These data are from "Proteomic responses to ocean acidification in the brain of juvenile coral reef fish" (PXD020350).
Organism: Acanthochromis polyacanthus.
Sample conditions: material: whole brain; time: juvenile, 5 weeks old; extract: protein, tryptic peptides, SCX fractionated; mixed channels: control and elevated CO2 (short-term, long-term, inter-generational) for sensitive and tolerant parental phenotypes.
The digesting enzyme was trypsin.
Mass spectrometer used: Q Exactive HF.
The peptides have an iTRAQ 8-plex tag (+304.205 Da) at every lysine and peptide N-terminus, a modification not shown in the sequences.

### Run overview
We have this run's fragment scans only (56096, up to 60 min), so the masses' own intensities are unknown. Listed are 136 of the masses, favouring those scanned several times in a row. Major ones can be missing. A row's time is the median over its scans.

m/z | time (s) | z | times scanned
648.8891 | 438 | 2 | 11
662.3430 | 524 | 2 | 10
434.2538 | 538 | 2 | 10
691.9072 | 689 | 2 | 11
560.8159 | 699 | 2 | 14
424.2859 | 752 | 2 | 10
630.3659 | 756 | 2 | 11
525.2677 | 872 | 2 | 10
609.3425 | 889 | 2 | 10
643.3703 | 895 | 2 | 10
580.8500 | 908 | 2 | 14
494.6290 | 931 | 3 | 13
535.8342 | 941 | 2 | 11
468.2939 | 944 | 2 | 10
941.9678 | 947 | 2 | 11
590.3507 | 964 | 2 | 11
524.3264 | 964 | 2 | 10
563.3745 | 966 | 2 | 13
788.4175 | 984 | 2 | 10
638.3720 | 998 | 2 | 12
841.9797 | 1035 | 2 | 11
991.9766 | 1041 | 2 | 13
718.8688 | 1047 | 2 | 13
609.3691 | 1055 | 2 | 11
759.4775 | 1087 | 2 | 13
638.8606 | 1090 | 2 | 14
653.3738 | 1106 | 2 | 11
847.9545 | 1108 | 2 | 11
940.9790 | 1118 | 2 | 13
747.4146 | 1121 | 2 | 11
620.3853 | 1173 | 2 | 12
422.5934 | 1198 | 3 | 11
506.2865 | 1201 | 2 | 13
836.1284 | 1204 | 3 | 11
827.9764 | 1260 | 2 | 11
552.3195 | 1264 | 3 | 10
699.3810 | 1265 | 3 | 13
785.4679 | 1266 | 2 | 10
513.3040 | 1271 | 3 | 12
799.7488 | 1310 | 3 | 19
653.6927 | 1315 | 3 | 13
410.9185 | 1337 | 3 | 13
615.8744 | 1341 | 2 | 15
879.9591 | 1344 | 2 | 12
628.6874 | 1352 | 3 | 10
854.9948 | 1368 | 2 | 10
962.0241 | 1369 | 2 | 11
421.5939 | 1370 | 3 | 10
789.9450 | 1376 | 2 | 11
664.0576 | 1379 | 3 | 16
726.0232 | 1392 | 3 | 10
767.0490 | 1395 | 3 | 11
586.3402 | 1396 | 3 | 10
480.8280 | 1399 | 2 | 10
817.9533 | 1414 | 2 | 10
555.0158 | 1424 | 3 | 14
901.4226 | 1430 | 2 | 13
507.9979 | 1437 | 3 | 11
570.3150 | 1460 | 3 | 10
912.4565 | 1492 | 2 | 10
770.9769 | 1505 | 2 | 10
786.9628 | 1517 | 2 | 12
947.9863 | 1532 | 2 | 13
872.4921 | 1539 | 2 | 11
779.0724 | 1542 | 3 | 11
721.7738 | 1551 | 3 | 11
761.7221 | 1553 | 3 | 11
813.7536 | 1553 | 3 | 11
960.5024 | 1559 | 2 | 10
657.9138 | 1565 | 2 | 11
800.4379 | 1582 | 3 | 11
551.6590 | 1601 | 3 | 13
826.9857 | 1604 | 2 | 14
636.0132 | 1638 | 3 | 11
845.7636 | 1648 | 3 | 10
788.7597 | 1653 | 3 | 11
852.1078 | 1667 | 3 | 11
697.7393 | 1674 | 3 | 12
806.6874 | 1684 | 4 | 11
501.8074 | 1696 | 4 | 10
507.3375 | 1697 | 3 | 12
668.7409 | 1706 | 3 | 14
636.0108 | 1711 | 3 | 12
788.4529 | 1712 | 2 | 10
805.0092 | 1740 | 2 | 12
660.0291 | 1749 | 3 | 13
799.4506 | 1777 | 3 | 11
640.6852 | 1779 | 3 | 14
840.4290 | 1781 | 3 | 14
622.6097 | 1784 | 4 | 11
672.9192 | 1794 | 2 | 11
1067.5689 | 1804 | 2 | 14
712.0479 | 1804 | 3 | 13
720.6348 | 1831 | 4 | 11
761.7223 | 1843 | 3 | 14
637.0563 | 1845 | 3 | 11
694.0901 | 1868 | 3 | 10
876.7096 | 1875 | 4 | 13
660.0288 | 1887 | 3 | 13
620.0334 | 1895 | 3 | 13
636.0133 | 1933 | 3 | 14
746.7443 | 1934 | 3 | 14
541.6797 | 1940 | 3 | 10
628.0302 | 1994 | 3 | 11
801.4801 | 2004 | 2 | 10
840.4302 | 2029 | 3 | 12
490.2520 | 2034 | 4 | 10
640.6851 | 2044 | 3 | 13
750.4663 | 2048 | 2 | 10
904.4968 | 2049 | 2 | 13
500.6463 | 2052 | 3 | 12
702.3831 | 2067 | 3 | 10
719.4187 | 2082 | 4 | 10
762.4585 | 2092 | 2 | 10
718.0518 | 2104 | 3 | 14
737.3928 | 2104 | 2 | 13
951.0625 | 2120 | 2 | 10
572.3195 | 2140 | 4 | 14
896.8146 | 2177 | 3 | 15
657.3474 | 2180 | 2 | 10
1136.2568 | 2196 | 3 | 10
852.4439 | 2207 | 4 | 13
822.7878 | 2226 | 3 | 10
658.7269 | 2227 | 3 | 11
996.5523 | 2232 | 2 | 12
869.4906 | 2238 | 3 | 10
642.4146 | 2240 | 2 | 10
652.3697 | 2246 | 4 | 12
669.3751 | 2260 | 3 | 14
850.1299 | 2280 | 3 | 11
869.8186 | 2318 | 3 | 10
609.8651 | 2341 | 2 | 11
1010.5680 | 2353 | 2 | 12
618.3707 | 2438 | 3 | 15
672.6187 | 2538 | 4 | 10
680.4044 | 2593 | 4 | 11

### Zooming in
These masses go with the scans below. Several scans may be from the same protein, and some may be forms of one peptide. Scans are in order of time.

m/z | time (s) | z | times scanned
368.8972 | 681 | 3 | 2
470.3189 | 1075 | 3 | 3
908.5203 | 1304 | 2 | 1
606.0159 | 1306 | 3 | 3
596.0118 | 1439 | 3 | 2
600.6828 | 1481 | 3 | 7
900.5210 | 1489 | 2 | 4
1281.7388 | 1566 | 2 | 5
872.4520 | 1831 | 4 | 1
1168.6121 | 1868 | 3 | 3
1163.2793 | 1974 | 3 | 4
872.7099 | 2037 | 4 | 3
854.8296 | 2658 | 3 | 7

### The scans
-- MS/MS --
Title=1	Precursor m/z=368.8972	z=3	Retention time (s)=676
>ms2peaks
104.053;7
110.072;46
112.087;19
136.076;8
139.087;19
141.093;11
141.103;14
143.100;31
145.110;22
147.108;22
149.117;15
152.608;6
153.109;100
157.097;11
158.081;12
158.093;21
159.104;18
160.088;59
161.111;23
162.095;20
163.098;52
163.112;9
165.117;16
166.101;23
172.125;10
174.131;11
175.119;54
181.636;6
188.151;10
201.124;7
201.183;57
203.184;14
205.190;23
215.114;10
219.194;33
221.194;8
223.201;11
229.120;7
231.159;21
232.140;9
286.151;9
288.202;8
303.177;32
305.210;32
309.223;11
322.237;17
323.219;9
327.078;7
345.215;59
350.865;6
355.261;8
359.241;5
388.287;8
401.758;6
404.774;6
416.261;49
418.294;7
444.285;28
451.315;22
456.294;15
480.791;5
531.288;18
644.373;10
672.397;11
Candidates, best first:
  RLDLAGR, 0.70
  RLDIAGR, 0.30
Leucine and isoleucine cannot be told apart here.
Source protein: Actin gamma 1 (ACTG1, A0A3Q1F7P5)
Matched peaks (best match):
- 112.087: imm R-NH3
- 158.093: y_1-NH3
- 175.119: y_1
- 215.114: y_2-NH3
- 231.159: b_1(2+)
- 232.140: y_2
- 286.151: y_3-NH3
- 303.177: y_3
- 305.210: cleaved tag
- 345.215: b_3(2+)
- 401.758: b_4(2+)
- 416.261: y_4
- 531.288: y_5
- 644.373: y_6
- 672.397: b_3-NH3

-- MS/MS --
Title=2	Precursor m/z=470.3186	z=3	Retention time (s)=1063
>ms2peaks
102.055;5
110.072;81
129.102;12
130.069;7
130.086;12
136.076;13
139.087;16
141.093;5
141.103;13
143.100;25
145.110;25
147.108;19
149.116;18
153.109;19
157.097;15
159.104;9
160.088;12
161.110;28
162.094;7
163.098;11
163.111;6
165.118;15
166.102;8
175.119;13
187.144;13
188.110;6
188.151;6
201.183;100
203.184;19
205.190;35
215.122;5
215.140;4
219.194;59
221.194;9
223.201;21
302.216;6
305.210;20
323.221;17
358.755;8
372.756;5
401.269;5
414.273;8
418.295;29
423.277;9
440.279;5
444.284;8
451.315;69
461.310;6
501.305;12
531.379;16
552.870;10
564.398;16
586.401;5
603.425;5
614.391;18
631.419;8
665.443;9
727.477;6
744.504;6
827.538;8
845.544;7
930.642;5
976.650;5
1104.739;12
Candidates, best first:
  RGILTLK, 0.98
Source protein: Actin gamma 1 (ACTG1, A0A3Q1F7P5)
Matched peaks:
- 305.210: cleaved tag
- 372.756: b_4(2+)
- 414.273: b_5-H2O(2+)
- 423.277: b_5(2+)
- 451.315: y_1
- 461.310: b_1
- 501.305: b_2-NH3
- 564.398: y_2
- 603.425: a_3
- 614.391: b_3-NH3
- 631.419: b_3
- 665.443: y_3
- 727.477: b_4-NH3
- 744.504: b_4
- 827.538: b_5-H2O
- 845.544: b_5

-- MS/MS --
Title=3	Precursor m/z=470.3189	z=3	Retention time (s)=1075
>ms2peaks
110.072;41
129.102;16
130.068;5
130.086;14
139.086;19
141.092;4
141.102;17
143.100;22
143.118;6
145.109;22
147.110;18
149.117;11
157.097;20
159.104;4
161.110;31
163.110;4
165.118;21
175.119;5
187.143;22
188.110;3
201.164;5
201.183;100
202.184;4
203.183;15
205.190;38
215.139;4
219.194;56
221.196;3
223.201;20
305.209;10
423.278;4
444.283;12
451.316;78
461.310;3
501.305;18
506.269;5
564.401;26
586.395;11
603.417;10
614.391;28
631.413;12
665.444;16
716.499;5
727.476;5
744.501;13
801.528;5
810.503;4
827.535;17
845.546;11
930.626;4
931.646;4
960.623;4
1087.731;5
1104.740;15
Same precursor as scan 2 and at about the same time. The peaks in common include that scan's b_1, b_3, b_4, b_5, b_5(2+), y_1, y_2 and y_3.
Candidates, best first:
  RGILTLK, 0.95
Source protein: Actin gamma 1 (ACTG1, A0A3Q1F7P5)
Matched peaks:
- 305.209: cleaved tag
- 423.278: b_5(2+)
- 451.316: y_1
- 461.310: b_1
- 501.305: b_2-NH3
- 564.401: y_2
- 603.417: a_3
- 614.391: b_3-NH3
- 631.413: b_3
- 665.444: y_3
- 716.499: a_4
- 727.476: b_4-NH3
- 744.501: b_4
- 827.535: b_5-H2O
- 845.546: b_5
- 930.626: y_6-H2O

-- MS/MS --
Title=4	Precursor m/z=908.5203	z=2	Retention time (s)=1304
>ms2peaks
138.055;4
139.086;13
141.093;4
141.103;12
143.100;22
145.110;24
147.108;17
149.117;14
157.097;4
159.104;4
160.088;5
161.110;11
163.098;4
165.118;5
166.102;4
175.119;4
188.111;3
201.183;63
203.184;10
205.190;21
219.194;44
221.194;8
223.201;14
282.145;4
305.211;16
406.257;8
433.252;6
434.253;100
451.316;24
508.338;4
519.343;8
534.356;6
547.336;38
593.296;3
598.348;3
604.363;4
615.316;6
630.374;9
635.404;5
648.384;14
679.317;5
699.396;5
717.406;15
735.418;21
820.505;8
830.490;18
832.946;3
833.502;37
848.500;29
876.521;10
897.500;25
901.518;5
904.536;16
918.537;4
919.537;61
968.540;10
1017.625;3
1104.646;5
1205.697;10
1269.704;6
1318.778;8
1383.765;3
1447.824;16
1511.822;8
Candidates, best first:
  EITSLAPTTM[Oxidation]K, 0.99
Source protein: a variant or close relative of Actin gamma 1 (ACTG1, A0A3Q1F7P5)
Matched peaks:
- 305.211: cleaved tag
- 406.257: a_1
- 434.253: b_1
- 451.316: y_1
- 519.343: a_2
- 534.356: y_2-CH4SO
- 547.336: b_2
- 598.348: y_2
- 630.374: b_3-H2O
- 635.404: y_3-CH4SO
- 648.384: b_3
- 699.396: y_3
- 717.406: b_4-H2O
- 735.418: b_4
- 820.505: a_5
- 830.490: b_5-H2O
- 833.502: y_5-CH4SO
- 848.500: b_5
- 876.521: precursor-CH4SO(2+)
- 897.500: y_5
- 901.518: b_6-H2O
- 904.536: y_6-CH4SO
- 919.537: b_6
- 968.540: y_6
- 1017.625: y_7-CH4SO
- 1104.646: y_8-CH4SO
- 1205.697: y_9-CH4SO
- 1269.704: y_9
- 1318.778: y_10-CH4SO

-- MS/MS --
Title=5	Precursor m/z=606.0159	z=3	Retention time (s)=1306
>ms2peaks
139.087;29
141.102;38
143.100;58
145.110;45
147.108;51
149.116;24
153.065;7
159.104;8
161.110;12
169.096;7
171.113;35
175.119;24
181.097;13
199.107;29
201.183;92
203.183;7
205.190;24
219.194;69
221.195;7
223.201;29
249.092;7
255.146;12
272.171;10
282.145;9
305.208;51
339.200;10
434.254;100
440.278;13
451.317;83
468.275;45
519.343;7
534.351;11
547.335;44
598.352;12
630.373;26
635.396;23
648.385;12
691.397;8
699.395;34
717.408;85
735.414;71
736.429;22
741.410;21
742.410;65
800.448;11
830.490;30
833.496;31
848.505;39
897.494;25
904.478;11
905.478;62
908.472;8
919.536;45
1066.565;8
Same neutral mass as scan 4, in a different charge state and at about the same time. Recurring here: scan 4's b_3, b_4, b_5, b_6, y_1, y_2, y_3 and y_5.
Candidates, best first:
  EITSLAPTTM[Oxidation]K, 0.99
Source protein: a variant or close relative of Actin gamma 1 (ACTG1, A0A3Q1F7P5)
Matched peaks:
- 434.254: b_1
- 451.317: y_1
- 519.343: a_2
- 534.351: y_2-CH4SO
- 547.335: b_2
- 598.352: y_2
- 630.373: b_3-H2O
- 635.396: y_3-CH4SO
- 648.385: b_3
- 699.395: y_3
- 717.408: b_4-H2O
- 735.414: b_4
- 800.448: y_4
- 830.490: b_5-H2O
- 833.496: y_5-CH4SO
- 848.505: b_5
- 897.494: y_5
- 919.536: b_6

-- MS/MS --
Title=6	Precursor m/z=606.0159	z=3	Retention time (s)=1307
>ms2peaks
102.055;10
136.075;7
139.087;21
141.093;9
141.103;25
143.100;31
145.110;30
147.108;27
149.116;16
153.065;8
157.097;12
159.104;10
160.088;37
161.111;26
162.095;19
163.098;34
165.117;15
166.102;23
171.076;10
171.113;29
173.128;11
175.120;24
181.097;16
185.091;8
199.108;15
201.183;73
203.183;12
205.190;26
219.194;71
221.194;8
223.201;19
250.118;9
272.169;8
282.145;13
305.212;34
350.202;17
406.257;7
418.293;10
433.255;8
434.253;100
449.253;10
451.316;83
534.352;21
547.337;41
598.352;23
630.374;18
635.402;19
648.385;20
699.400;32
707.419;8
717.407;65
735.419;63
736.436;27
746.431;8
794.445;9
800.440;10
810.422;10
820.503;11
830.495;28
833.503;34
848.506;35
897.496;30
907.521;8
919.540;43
The same precursor as scan 5 and at about the same time. Shared peaks include scan 5's b_4, b_5, b_6, y_1, y_2, y_3, y_4 and y_5.
Candidates, best first:
  EITSLAPTTM[Oxidation]K, 0.99
Source protein: a variant or close relative of Actin gamma 1 (ACTG1, A0A3Q1F7P5)
Matched peaks:
- 102.055: imm E
- 171.113: internal-PT-CO
- 181.097: internal-PT-H2O
- 199.108: internal-PT
- 305.212: cleaved tag
- 350.202: y_3(2+)
- 406.257: a_1
- 434.253: b_1
- 449.253: y_5(2+)
- 451.316: y_1
- 534.352: y_2-CH4SO
- 547.337: b_2
- 598.352: y_2
- 630.374: b_3-H2O
- 635.402: y_3-CH4SO
- 648.385: b_3
- 699.400: y_3
- 707.419: a_4
- 717.407: b_4-H2O
- 735.419: b_4
- 800.440: y_4
- 820.503: a_5
- 830.495: b_5-H2O
- 833.503: y_5-CH4SO
- 848.506: b_5
- 897.496: y_5
- 919.540: b_6

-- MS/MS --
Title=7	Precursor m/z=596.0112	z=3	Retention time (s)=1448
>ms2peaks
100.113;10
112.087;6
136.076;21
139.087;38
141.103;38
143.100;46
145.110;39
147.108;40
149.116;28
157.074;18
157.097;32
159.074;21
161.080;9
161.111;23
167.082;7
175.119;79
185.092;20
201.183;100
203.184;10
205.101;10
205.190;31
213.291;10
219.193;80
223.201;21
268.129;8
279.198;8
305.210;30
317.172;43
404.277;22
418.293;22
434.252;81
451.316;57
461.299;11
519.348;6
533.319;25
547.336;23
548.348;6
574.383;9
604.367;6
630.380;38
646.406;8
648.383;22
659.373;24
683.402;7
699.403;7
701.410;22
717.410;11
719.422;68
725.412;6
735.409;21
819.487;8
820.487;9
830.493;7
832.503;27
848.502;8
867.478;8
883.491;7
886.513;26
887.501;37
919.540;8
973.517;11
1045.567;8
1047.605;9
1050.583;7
Candidates, best first:
  EITALAPSTM[Oxidation]K, 0.50
  EITSLAPSTMK, 0.40
Different peptides fit this precursor.
Source protein: Actin gamma 1 (ACTG1, A0A3Q1F7P5), if the peptide is right
Matched peaks (best match):
- 305.210: cleaved tag
- 434.252: b_1
- 451.316: y_1
- 519.348: a_2
- 547.336: b_2
- 630.380: b_3-H2O
- 648.383: b_3
- 699.403: y_3
- 701.410: b_4-H2O
- 719.422: b_4
- 819.487: y_5-CH4SO
- 832.503: b_5
- 883.491: y_5
- 1050.583: y_7-NH3

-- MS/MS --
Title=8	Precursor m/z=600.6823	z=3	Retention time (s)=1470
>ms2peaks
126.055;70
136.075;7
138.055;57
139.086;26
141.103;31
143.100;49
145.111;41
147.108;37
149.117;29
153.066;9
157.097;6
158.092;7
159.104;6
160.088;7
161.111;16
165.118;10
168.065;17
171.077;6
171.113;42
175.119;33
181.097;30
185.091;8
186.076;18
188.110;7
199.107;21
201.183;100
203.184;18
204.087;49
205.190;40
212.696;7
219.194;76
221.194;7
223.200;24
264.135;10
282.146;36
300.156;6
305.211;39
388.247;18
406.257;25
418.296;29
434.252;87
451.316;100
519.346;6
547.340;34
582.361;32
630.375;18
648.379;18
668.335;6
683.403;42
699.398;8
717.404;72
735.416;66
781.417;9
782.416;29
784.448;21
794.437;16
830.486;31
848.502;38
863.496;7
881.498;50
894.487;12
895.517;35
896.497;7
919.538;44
Against scan 5, this peptide measures about 16.00 Da lighter. The peaks in common include scan 5's b_1, b_2, b_3, b_4, b_5, b_6 and y_1. Moved by the same mass: scan 5's y_2 to 582.361, y_3 to 683.403, y_4 to 784.448, y_5 to 881.498.
Candidates, best first:
  EITSLAPTTMK, 0.99
Source protein: a variant or close relative of Actin gamma 1 (ACTG1, A0A3Q1F7P5)
Matched peaks:
- 282.146: internal-PTT-H2O
- 300.156: internal-PTT
- 305.211: cleaved tag
- 406.257: a_1
- 434.252: b_1
- 451.316: y_1
- 519.346: a_2
- 547.340: b_2
- 582.361: y_2
- 630.375: b_3-H2O
- 648.379: b_3
- 683.403: y_3
- 717.404: b_4-H2O
- 735.416: b_4
- 784.448: y_4
- 830.486: b_5-H2O
- 848.502: b_5
- 863.496: y_5-H2O
- 881.498: y_5
- 919.538: b_6

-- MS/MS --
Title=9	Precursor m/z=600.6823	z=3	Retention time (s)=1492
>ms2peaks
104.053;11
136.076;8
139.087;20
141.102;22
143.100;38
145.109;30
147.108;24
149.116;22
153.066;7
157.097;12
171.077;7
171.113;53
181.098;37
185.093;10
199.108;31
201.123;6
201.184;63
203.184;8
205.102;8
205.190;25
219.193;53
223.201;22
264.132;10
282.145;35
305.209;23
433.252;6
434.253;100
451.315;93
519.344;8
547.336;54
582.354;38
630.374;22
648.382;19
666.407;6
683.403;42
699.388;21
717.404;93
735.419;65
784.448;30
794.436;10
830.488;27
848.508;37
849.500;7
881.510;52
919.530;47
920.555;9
Same precursor as scan 8 and at about the same time. Shared peaks include scan 8's b_2, b_3, b_4, b_6, y_1, y_2, y_3 and y_4.
Candidates, best first:
  EITSLAPTTMK, 0.99
Source protein: a variant or close relative of Actin gamma 1 (ACTG1, A0A3Q1F7P5)
Matched peaks:
- 104.053: imm M
- 171.113: internal-PT-CO
- 181.098: internal-PT-H2O
- 199.108: internal-PT
- 201.123: internal-SL
- 305.209: cleaved tag
- 434.253: b_1
- 451.315: y_1
- 519.344: a_2
- 547.336: b_2
- 582.354: y_2
- 630.374: b_3-H2O
- 648.382: b_3
- 683.403: y_3
- 717.404: b_4-H2O
- 735.419: b_4
- 784.448: y_4
- 830.488: b_5-H2O
- 919.530: b_6

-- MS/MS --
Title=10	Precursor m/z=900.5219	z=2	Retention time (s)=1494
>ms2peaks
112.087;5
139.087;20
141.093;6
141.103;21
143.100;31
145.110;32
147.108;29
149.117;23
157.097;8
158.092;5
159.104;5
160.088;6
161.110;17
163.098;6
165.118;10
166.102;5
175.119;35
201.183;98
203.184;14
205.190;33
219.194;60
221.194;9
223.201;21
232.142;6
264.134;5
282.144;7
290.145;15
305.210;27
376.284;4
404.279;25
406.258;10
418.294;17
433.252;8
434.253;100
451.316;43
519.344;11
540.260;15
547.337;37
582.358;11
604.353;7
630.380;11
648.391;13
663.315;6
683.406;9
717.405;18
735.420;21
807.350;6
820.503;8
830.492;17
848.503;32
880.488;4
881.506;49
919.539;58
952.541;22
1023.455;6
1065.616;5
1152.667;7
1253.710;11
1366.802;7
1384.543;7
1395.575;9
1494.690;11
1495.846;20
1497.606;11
Same neutral mass as scan 8, at another charge and at about the same time. The peaks in common include scan 8's b_3, b_4, b_5, b_6, y_1, y_2, y_3 and y_5.
Candidates, best first:
  EITSLAPTTMK, 0.99
Source protein: a variant or close relative of Actin gamma 1 (ACTG1, A0A3Q1F7P5)
Matched peaks:
- 305.210: cleaved tag
- 406.258: a_1
- 434.253: b_1
- 451.316: y_1
- 519.344: a_2
- 547.337: b_2
- 582.358: y_2
- 630.380: b_3-H2O
- 648.391: b_3
- 683.406: y_3
- 717.405: b_4-H2O
- 735.420: b_4
- 820.503: a_5
- 830.492: b_5-H2O
- 848.503: b_5
- 881.506: y_5
- 919.539: b_6
- 952.541: y_6
- 1065.616: y_7
- 1152.667: y_8
- 1253.710: y_9
- 1366.802: y_10

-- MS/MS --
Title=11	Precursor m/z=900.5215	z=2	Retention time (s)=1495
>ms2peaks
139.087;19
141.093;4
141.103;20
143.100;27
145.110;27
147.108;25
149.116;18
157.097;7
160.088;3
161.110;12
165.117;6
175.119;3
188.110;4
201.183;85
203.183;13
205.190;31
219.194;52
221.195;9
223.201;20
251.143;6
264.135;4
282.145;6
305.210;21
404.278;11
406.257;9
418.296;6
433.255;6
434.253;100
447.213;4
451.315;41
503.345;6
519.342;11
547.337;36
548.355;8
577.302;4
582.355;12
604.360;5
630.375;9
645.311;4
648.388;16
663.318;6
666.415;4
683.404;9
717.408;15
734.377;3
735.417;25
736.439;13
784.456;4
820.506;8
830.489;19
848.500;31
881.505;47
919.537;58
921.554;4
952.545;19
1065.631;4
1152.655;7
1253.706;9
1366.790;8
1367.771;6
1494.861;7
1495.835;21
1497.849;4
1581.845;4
Same precursor as scan 10 and at about the same time. Recurring here: that scan's y_2, y_3, y_5, y_6, y_7, y_8, y_9 and y_10.
Candidates, best first:
  EITSLAPTTMK, 0.99
Source protein: a variant or close relative of Actin gamma 1 (ACTG1, A0A3Q1F7P5)
Matched peaks:
- 305.210: cleaved tag
- 406.257: a_1
- 434.253: b_1
- 451.315: y_1
- 519.342: a_2
- 547.337: b_2
- 582.355: y_2
- 630.375: b_3-H2O
- 648.388: b_3
- 683.404: y_3
- 717.408: b_4-H2O
- 735.417: b_4
- 784.456: y_4
- 820.506: a_5
- 830.489: b_5-H2O
- 848.500: b_5
- 881.505: y_5
- 919.537: b_6
- 952.545: y_6
- 1065.631: y_7
- 1152.655: y_8
- 1253.706: y_9
- 1366.790: y_10

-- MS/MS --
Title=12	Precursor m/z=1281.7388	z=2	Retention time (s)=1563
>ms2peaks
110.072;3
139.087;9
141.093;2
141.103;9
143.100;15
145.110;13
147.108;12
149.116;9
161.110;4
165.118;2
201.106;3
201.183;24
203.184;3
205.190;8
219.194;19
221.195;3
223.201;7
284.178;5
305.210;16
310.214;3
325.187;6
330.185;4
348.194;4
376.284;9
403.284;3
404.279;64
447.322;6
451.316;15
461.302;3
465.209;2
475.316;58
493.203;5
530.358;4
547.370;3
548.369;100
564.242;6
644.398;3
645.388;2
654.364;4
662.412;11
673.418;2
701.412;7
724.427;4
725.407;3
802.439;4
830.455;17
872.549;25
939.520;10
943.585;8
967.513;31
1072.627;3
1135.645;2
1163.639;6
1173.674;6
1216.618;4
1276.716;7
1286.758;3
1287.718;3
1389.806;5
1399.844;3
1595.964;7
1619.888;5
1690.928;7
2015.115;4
Candidates, best first:
  VAPEEHPVLLTEAPLNPK, 0.99
Source protein: Actin gamma 1 (ACTG1, A0A3Q1F7P5)
Matched peaks:
- 110.072: imm H
- 305.210: cleaved tag
- 310.214: internal-PVL
- 325.187: internal-PLN
- 376.284: a_1
- 404.279: b_1
- 447.322: a_2
- 451.316: y_1
- 475.316: b_2
- 493.203: internal-PEEH
- 530.358: y_2-H2O
- 548.369: y_2
- 644.398: y_3-H2O
- 645.388: y_3-NH3
- 662.412: y_3
- 673.418: a_4
- 701.412: b_4
- 830.455: b_5
- 872.549: y_5
- 939.520: a_6
- 943.585: y_6
- 967.513: b_6
- 1072.627: y_7
- 1135.645: a_8
- 1163.639: b_8
- 1173.674: y_8
- 1276.716: b_9
- 1286.758: y_9
- 1389.806: b_10
- 1399.844: y_10
- 1595.964: y_12
- 1619.888: b_12
- 1690.928: b_13
- 2015.115: b_16

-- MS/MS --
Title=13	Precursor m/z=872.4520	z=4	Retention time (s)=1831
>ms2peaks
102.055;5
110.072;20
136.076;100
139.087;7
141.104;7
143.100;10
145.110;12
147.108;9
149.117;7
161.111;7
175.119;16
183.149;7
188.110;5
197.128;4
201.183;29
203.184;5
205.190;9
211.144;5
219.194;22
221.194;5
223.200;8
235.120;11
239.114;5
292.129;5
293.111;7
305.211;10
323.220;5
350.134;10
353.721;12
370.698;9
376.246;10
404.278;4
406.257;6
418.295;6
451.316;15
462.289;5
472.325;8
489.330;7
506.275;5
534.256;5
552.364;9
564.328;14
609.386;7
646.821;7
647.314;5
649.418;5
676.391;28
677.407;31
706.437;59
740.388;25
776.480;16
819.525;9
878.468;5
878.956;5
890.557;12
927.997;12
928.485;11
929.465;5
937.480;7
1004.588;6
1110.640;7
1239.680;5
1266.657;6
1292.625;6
Candidates, best first:
  TTGIVLDAGDGVTHNVPVYEGYALPHAIM[Oxidation]R, 0.90
Source protein: a variant or close relative of Actin gamma 1 (ACTG1, A0A3Q1F7P5)
Matched peaks:
- 102.055: imm E
- 110.072: imm H
- 136.076: imm Y
- 175.119: y_1
- 292.129: internal-GYA
- 305.211: cleaved tag
- 350.134: internal-YEG
- 370.698: y_6(2+)
- 406.257: b_1
- 506.275: y_4
- 564.328: b_3
- 649.418: a_4
- 676.391: y_6-CH4SO
- 677.407: b_4
- 740.388: y_6
- 776.480: b_5
- 878.468: b_15(2+)
- 927.997: b_16(2+)
- 937.480: y_26(3+)
- 1004.588: b_7

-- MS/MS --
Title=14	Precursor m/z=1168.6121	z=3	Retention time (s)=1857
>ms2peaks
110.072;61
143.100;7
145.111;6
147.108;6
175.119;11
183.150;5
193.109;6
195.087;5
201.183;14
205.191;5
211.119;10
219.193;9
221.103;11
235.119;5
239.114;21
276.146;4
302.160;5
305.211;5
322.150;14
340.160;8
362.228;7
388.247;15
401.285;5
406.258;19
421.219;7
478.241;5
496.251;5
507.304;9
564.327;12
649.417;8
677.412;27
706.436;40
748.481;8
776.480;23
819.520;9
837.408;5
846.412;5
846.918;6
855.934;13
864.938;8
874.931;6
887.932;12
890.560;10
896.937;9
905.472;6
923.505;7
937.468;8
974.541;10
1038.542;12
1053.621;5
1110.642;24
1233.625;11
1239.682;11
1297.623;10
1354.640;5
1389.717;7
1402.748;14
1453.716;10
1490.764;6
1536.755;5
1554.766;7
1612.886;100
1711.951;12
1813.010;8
Candidates, best first:
  TTGIVM[Oxidation]DSGDGVTHTVPIYEGYALPHAILR, 0.99
Source protein: Actin gamma 1 (ACTG1, A0A3Q1F7P5)
Matched peaks:
- 110.072: imm H
- 175.119: y_1
- 211.119: internal-TH-CO
- 221.103: internal-TH-H2O
- 235.119: internal-PH
- 239.114: internal-TH
- 305.211: cleaved tag
- 322.150: internal-THT-H2O
- 340.160: internal-THT
- 401.285: y_3
- 406.258: b_1
- 507.304: b_2
- 564.327: b_3
- 649.417: a_4
- 677.412: b_4
- 706.436: y_6
- 748.481: a_5
- 776.480: b_5
- 819.520: y_7
- 837.408: b_14-H2O(2+)
- 846.412: b_14(2+)
- 846.918: b_14(2+) M+1
- 887.932: b_15-H2O(2+)
- 890.560: y_8
- 896.937: b_15(2+)
- 923.505: b_6
- 937.468: b_16-H2O(2+)
- 974.541: b_7-CH4SO
- 1038.542: b_7
- 1053.621: y_9
- 1110.642: y_10
- 1233.625: y_23(2+)
- 1239.682: y_11
- 1297.623: b_10
- 1354.640: b_11
- 1389.717: b_12-CH4SO
- 1402.748: y_12
- 1453.716: b_12
- 1490.764: y_28-NH3(2+)
- 1536.755: b_13-H2O
- 1554.766: b_13
- 1612.886: y_14
- 1711.951: y_15
- 1813.010: y_16

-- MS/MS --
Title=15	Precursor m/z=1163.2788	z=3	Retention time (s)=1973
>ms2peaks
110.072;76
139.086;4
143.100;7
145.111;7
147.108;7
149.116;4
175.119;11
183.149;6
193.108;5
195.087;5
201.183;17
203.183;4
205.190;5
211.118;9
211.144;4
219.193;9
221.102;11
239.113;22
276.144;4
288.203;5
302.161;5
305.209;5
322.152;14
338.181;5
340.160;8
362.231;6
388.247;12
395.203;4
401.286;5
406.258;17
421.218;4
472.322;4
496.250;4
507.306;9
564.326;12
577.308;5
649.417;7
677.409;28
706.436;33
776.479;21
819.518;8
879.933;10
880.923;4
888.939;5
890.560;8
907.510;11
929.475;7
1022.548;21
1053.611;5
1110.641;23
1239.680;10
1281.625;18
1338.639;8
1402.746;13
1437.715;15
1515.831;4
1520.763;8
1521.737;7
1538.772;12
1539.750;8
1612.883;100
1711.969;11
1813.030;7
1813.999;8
Relative to scan 14, the neutral mass is about 16.00 Da lighter. Recurring here: scan 14's y_7, y_8, y_9, y_10, y_11, y_12, y_14 and y_15. Shifted by that mass: that scan's b_6 to 907.510, b_7 to 1022.548, b_10 to 1281.625, b_11 to 1338.639, b_12 to 1437.715.
Candidates, best first:
  TTGIVMDSGDGVTHTVPIYEGYALPHAILR, 0.99
Source protein: Actin gamma 1 (ACTG1, A0A3Q1F7P5)
Matched peaks:
- 110.072: imm H
- 175.119: y_1
- 183.149: internal-PI-CO
- 211.118: internal-TH-CO
- 211.144: internal-PI
- 221.102: internal-TH-H2O
- 239.113: internal-TH
- 288.203: y_2
- 305.209: cleaved tag
- 322.152: internal-THT-H2O
- 338.181: internal-VTH
- 340.160: internal-THT
- 395.203: internal-GVTH
- 401.286: y_3
- 406.258: b_1
- 472.322: y_4
- 507.306: b_2
- 564.326: b_3
- 649.417: a_4
- 677.409: b_4
- 706.436: y_6
- 776.479: b_5
- 819.518: y_7
- 879.933: b_15-H2O(2+)
- 888.939: b_15(2+)
- 890.560: y_8
- 907.510: b_6
- 929.475: b_16-H2O(2+)
- 1022.548: b_7
- 1053.611: y_9
- 1110.641: y_10
- 1239.680: y_11
- 1281.625: b_10
- 1338.639: b_11
- 1402.746: y_12
- 1437.715: b_12
- 1515.831: y_13
- 1520.763: b_13-H2O
- 1538.772: b_13
- 1612.883: y_14
- 1711.969: y_15

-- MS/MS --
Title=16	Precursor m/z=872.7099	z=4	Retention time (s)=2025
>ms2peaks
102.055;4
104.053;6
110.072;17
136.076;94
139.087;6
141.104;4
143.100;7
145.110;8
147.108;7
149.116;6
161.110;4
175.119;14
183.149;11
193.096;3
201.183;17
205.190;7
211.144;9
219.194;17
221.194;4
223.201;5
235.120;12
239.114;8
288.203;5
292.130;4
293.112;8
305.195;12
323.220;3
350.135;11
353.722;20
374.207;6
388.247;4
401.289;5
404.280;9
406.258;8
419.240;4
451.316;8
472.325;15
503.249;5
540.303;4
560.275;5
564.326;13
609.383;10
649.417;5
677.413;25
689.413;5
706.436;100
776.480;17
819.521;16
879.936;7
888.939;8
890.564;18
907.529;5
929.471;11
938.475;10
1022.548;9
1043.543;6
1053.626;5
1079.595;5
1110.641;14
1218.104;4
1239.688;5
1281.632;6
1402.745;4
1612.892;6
Same neutral mass as scan 15, in a different charge state. The peaks in common include scan 15's y_6, y_7, y_8, y_9, y_10, y_11, y_12 and y_14.
Candidates, best first:
  TTGIVMDSGDGVTHTVPIYEGYALPHAILR, 0.99
Source protein: Actin gamma 1 (ACTG1, A0A3Q1F7P5)
Matched peaks:
- 102.055: imm E
- 104.053: imm M
- 110.072: imm H
- 136.076: imm Y
- 175.119: y_1
- 183.149: internal-PI-CO
- 211.144: internal-PI
- 235.120: internal-PH
- 239.114: internal-TH
- 288.203: y_2
- 292.130: internal-GYA
- 293.112: internal-YE
- 305.195: y_5(2+)
- 350.135: internal-YEG
- 353.722: y_6(2+)
- 374.207: internal-PIY
- 401.289: y_3
- 406.258: b_1
- 419.240: internal-ALPH
- 472.325: y_4
- 503.249: internal-PIYE
- 560.275: internal-PIYEG
- 564.326: b_3
- 609.383: y_5
- 649.417: a_4
- 677.413: b_4
- 689.413: y_6-NH3
- 706.436: y_6
- 776.480: b_5
- 819.521: y_7
- 879.936: b_15-H2O(2+)
- 888.939: b_15(2+)
- 890.564: y_8
- 907.529: b_6
- 929.471: b_16-H2O(2+)
- 938.475: b_16(2+)
- 1022.548: b_7
- 1043.543: b_18(2+)
- 1053.626: y_9
- 1110.641: y_10
- 1218.104: b_21(2+)
- 1239.688: y_11
- 1281.632: b_10
- 1402.745: y_12
- 1612.892: y_14

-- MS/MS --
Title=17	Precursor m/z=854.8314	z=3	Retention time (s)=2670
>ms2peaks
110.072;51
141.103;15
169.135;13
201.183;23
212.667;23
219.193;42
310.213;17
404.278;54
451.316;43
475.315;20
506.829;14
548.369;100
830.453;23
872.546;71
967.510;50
Same neutral mass as scan 12, in a different charge state, but 18 min later. Shared peaks include scan 12's b_1, b_2, b_5, b_6, y_1, y_2 and y_5.
Candidates, best first:
  VAPEEHPVLLTEAPLNPK, 0.90
Source protein: Actin gamma 1 (ACTG1, A0A3Q1F7P5)
Matched peaks:
- 110.072: imm H
- 310.213: internal-PVL
- 404.278: b_1
- 451.316: y_1
- 475.315: b_2
- 548.369: y_2
- 830.453: b_5
- 872.546: y_5
- 967.510: b_6

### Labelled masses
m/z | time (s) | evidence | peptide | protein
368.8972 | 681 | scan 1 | RLDLAGR (I or L uncertain) | ACTG1
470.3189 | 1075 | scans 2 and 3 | RGILTLK | ACTG1
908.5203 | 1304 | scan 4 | EITSLAPTTM[Oxidation]K | a variant or close relative of ACTG1
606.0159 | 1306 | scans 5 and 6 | EITSLAPTTM[Oxidation]K | a variant or close relative of ACTG1
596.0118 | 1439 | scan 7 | EITALAPSTM[Oxidation]K (only a guess) | ACTG1, if the peptide is right
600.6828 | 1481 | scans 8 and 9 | EITSLAPTTMK | a variant or close relative of ACTG1
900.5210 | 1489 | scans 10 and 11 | EITSLAPTTMK | a variant or close relative of ACTG1
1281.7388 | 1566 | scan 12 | VAPEEHPVLLTEAPLNPK | ACTG1
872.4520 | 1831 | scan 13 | TTGIVLDAGDGVTHNVPVYEGYALPHAIM[Oxidation]R | a variant or close relative of ACTG1
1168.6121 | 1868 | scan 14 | TTGIVM[Oxidation]DSGDGVTHTVPIYEGYALPHAILR | ACTG1
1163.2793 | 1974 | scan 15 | TTGIVMDSGDGVTHTVPIYEGYALPHAILR | ACTG1
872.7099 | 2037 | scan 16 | TTGIVMDSGDGVTHTVPIYEGYALPHAILR | ACTG1
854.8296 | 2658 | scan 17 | VAPEEHPVLLTEAPLNPK | ACTG1

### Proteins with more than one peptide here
- Scans 1, 2, 3, 4, 5, 6, 8, 9, 10, 11, 12, 13, 14, 15, 16 and 17: 6 peptides of Actin gamma 1 (ACTG1, A0A3Q1F7P5) or of its close relatives. Scan 7 may belong here too.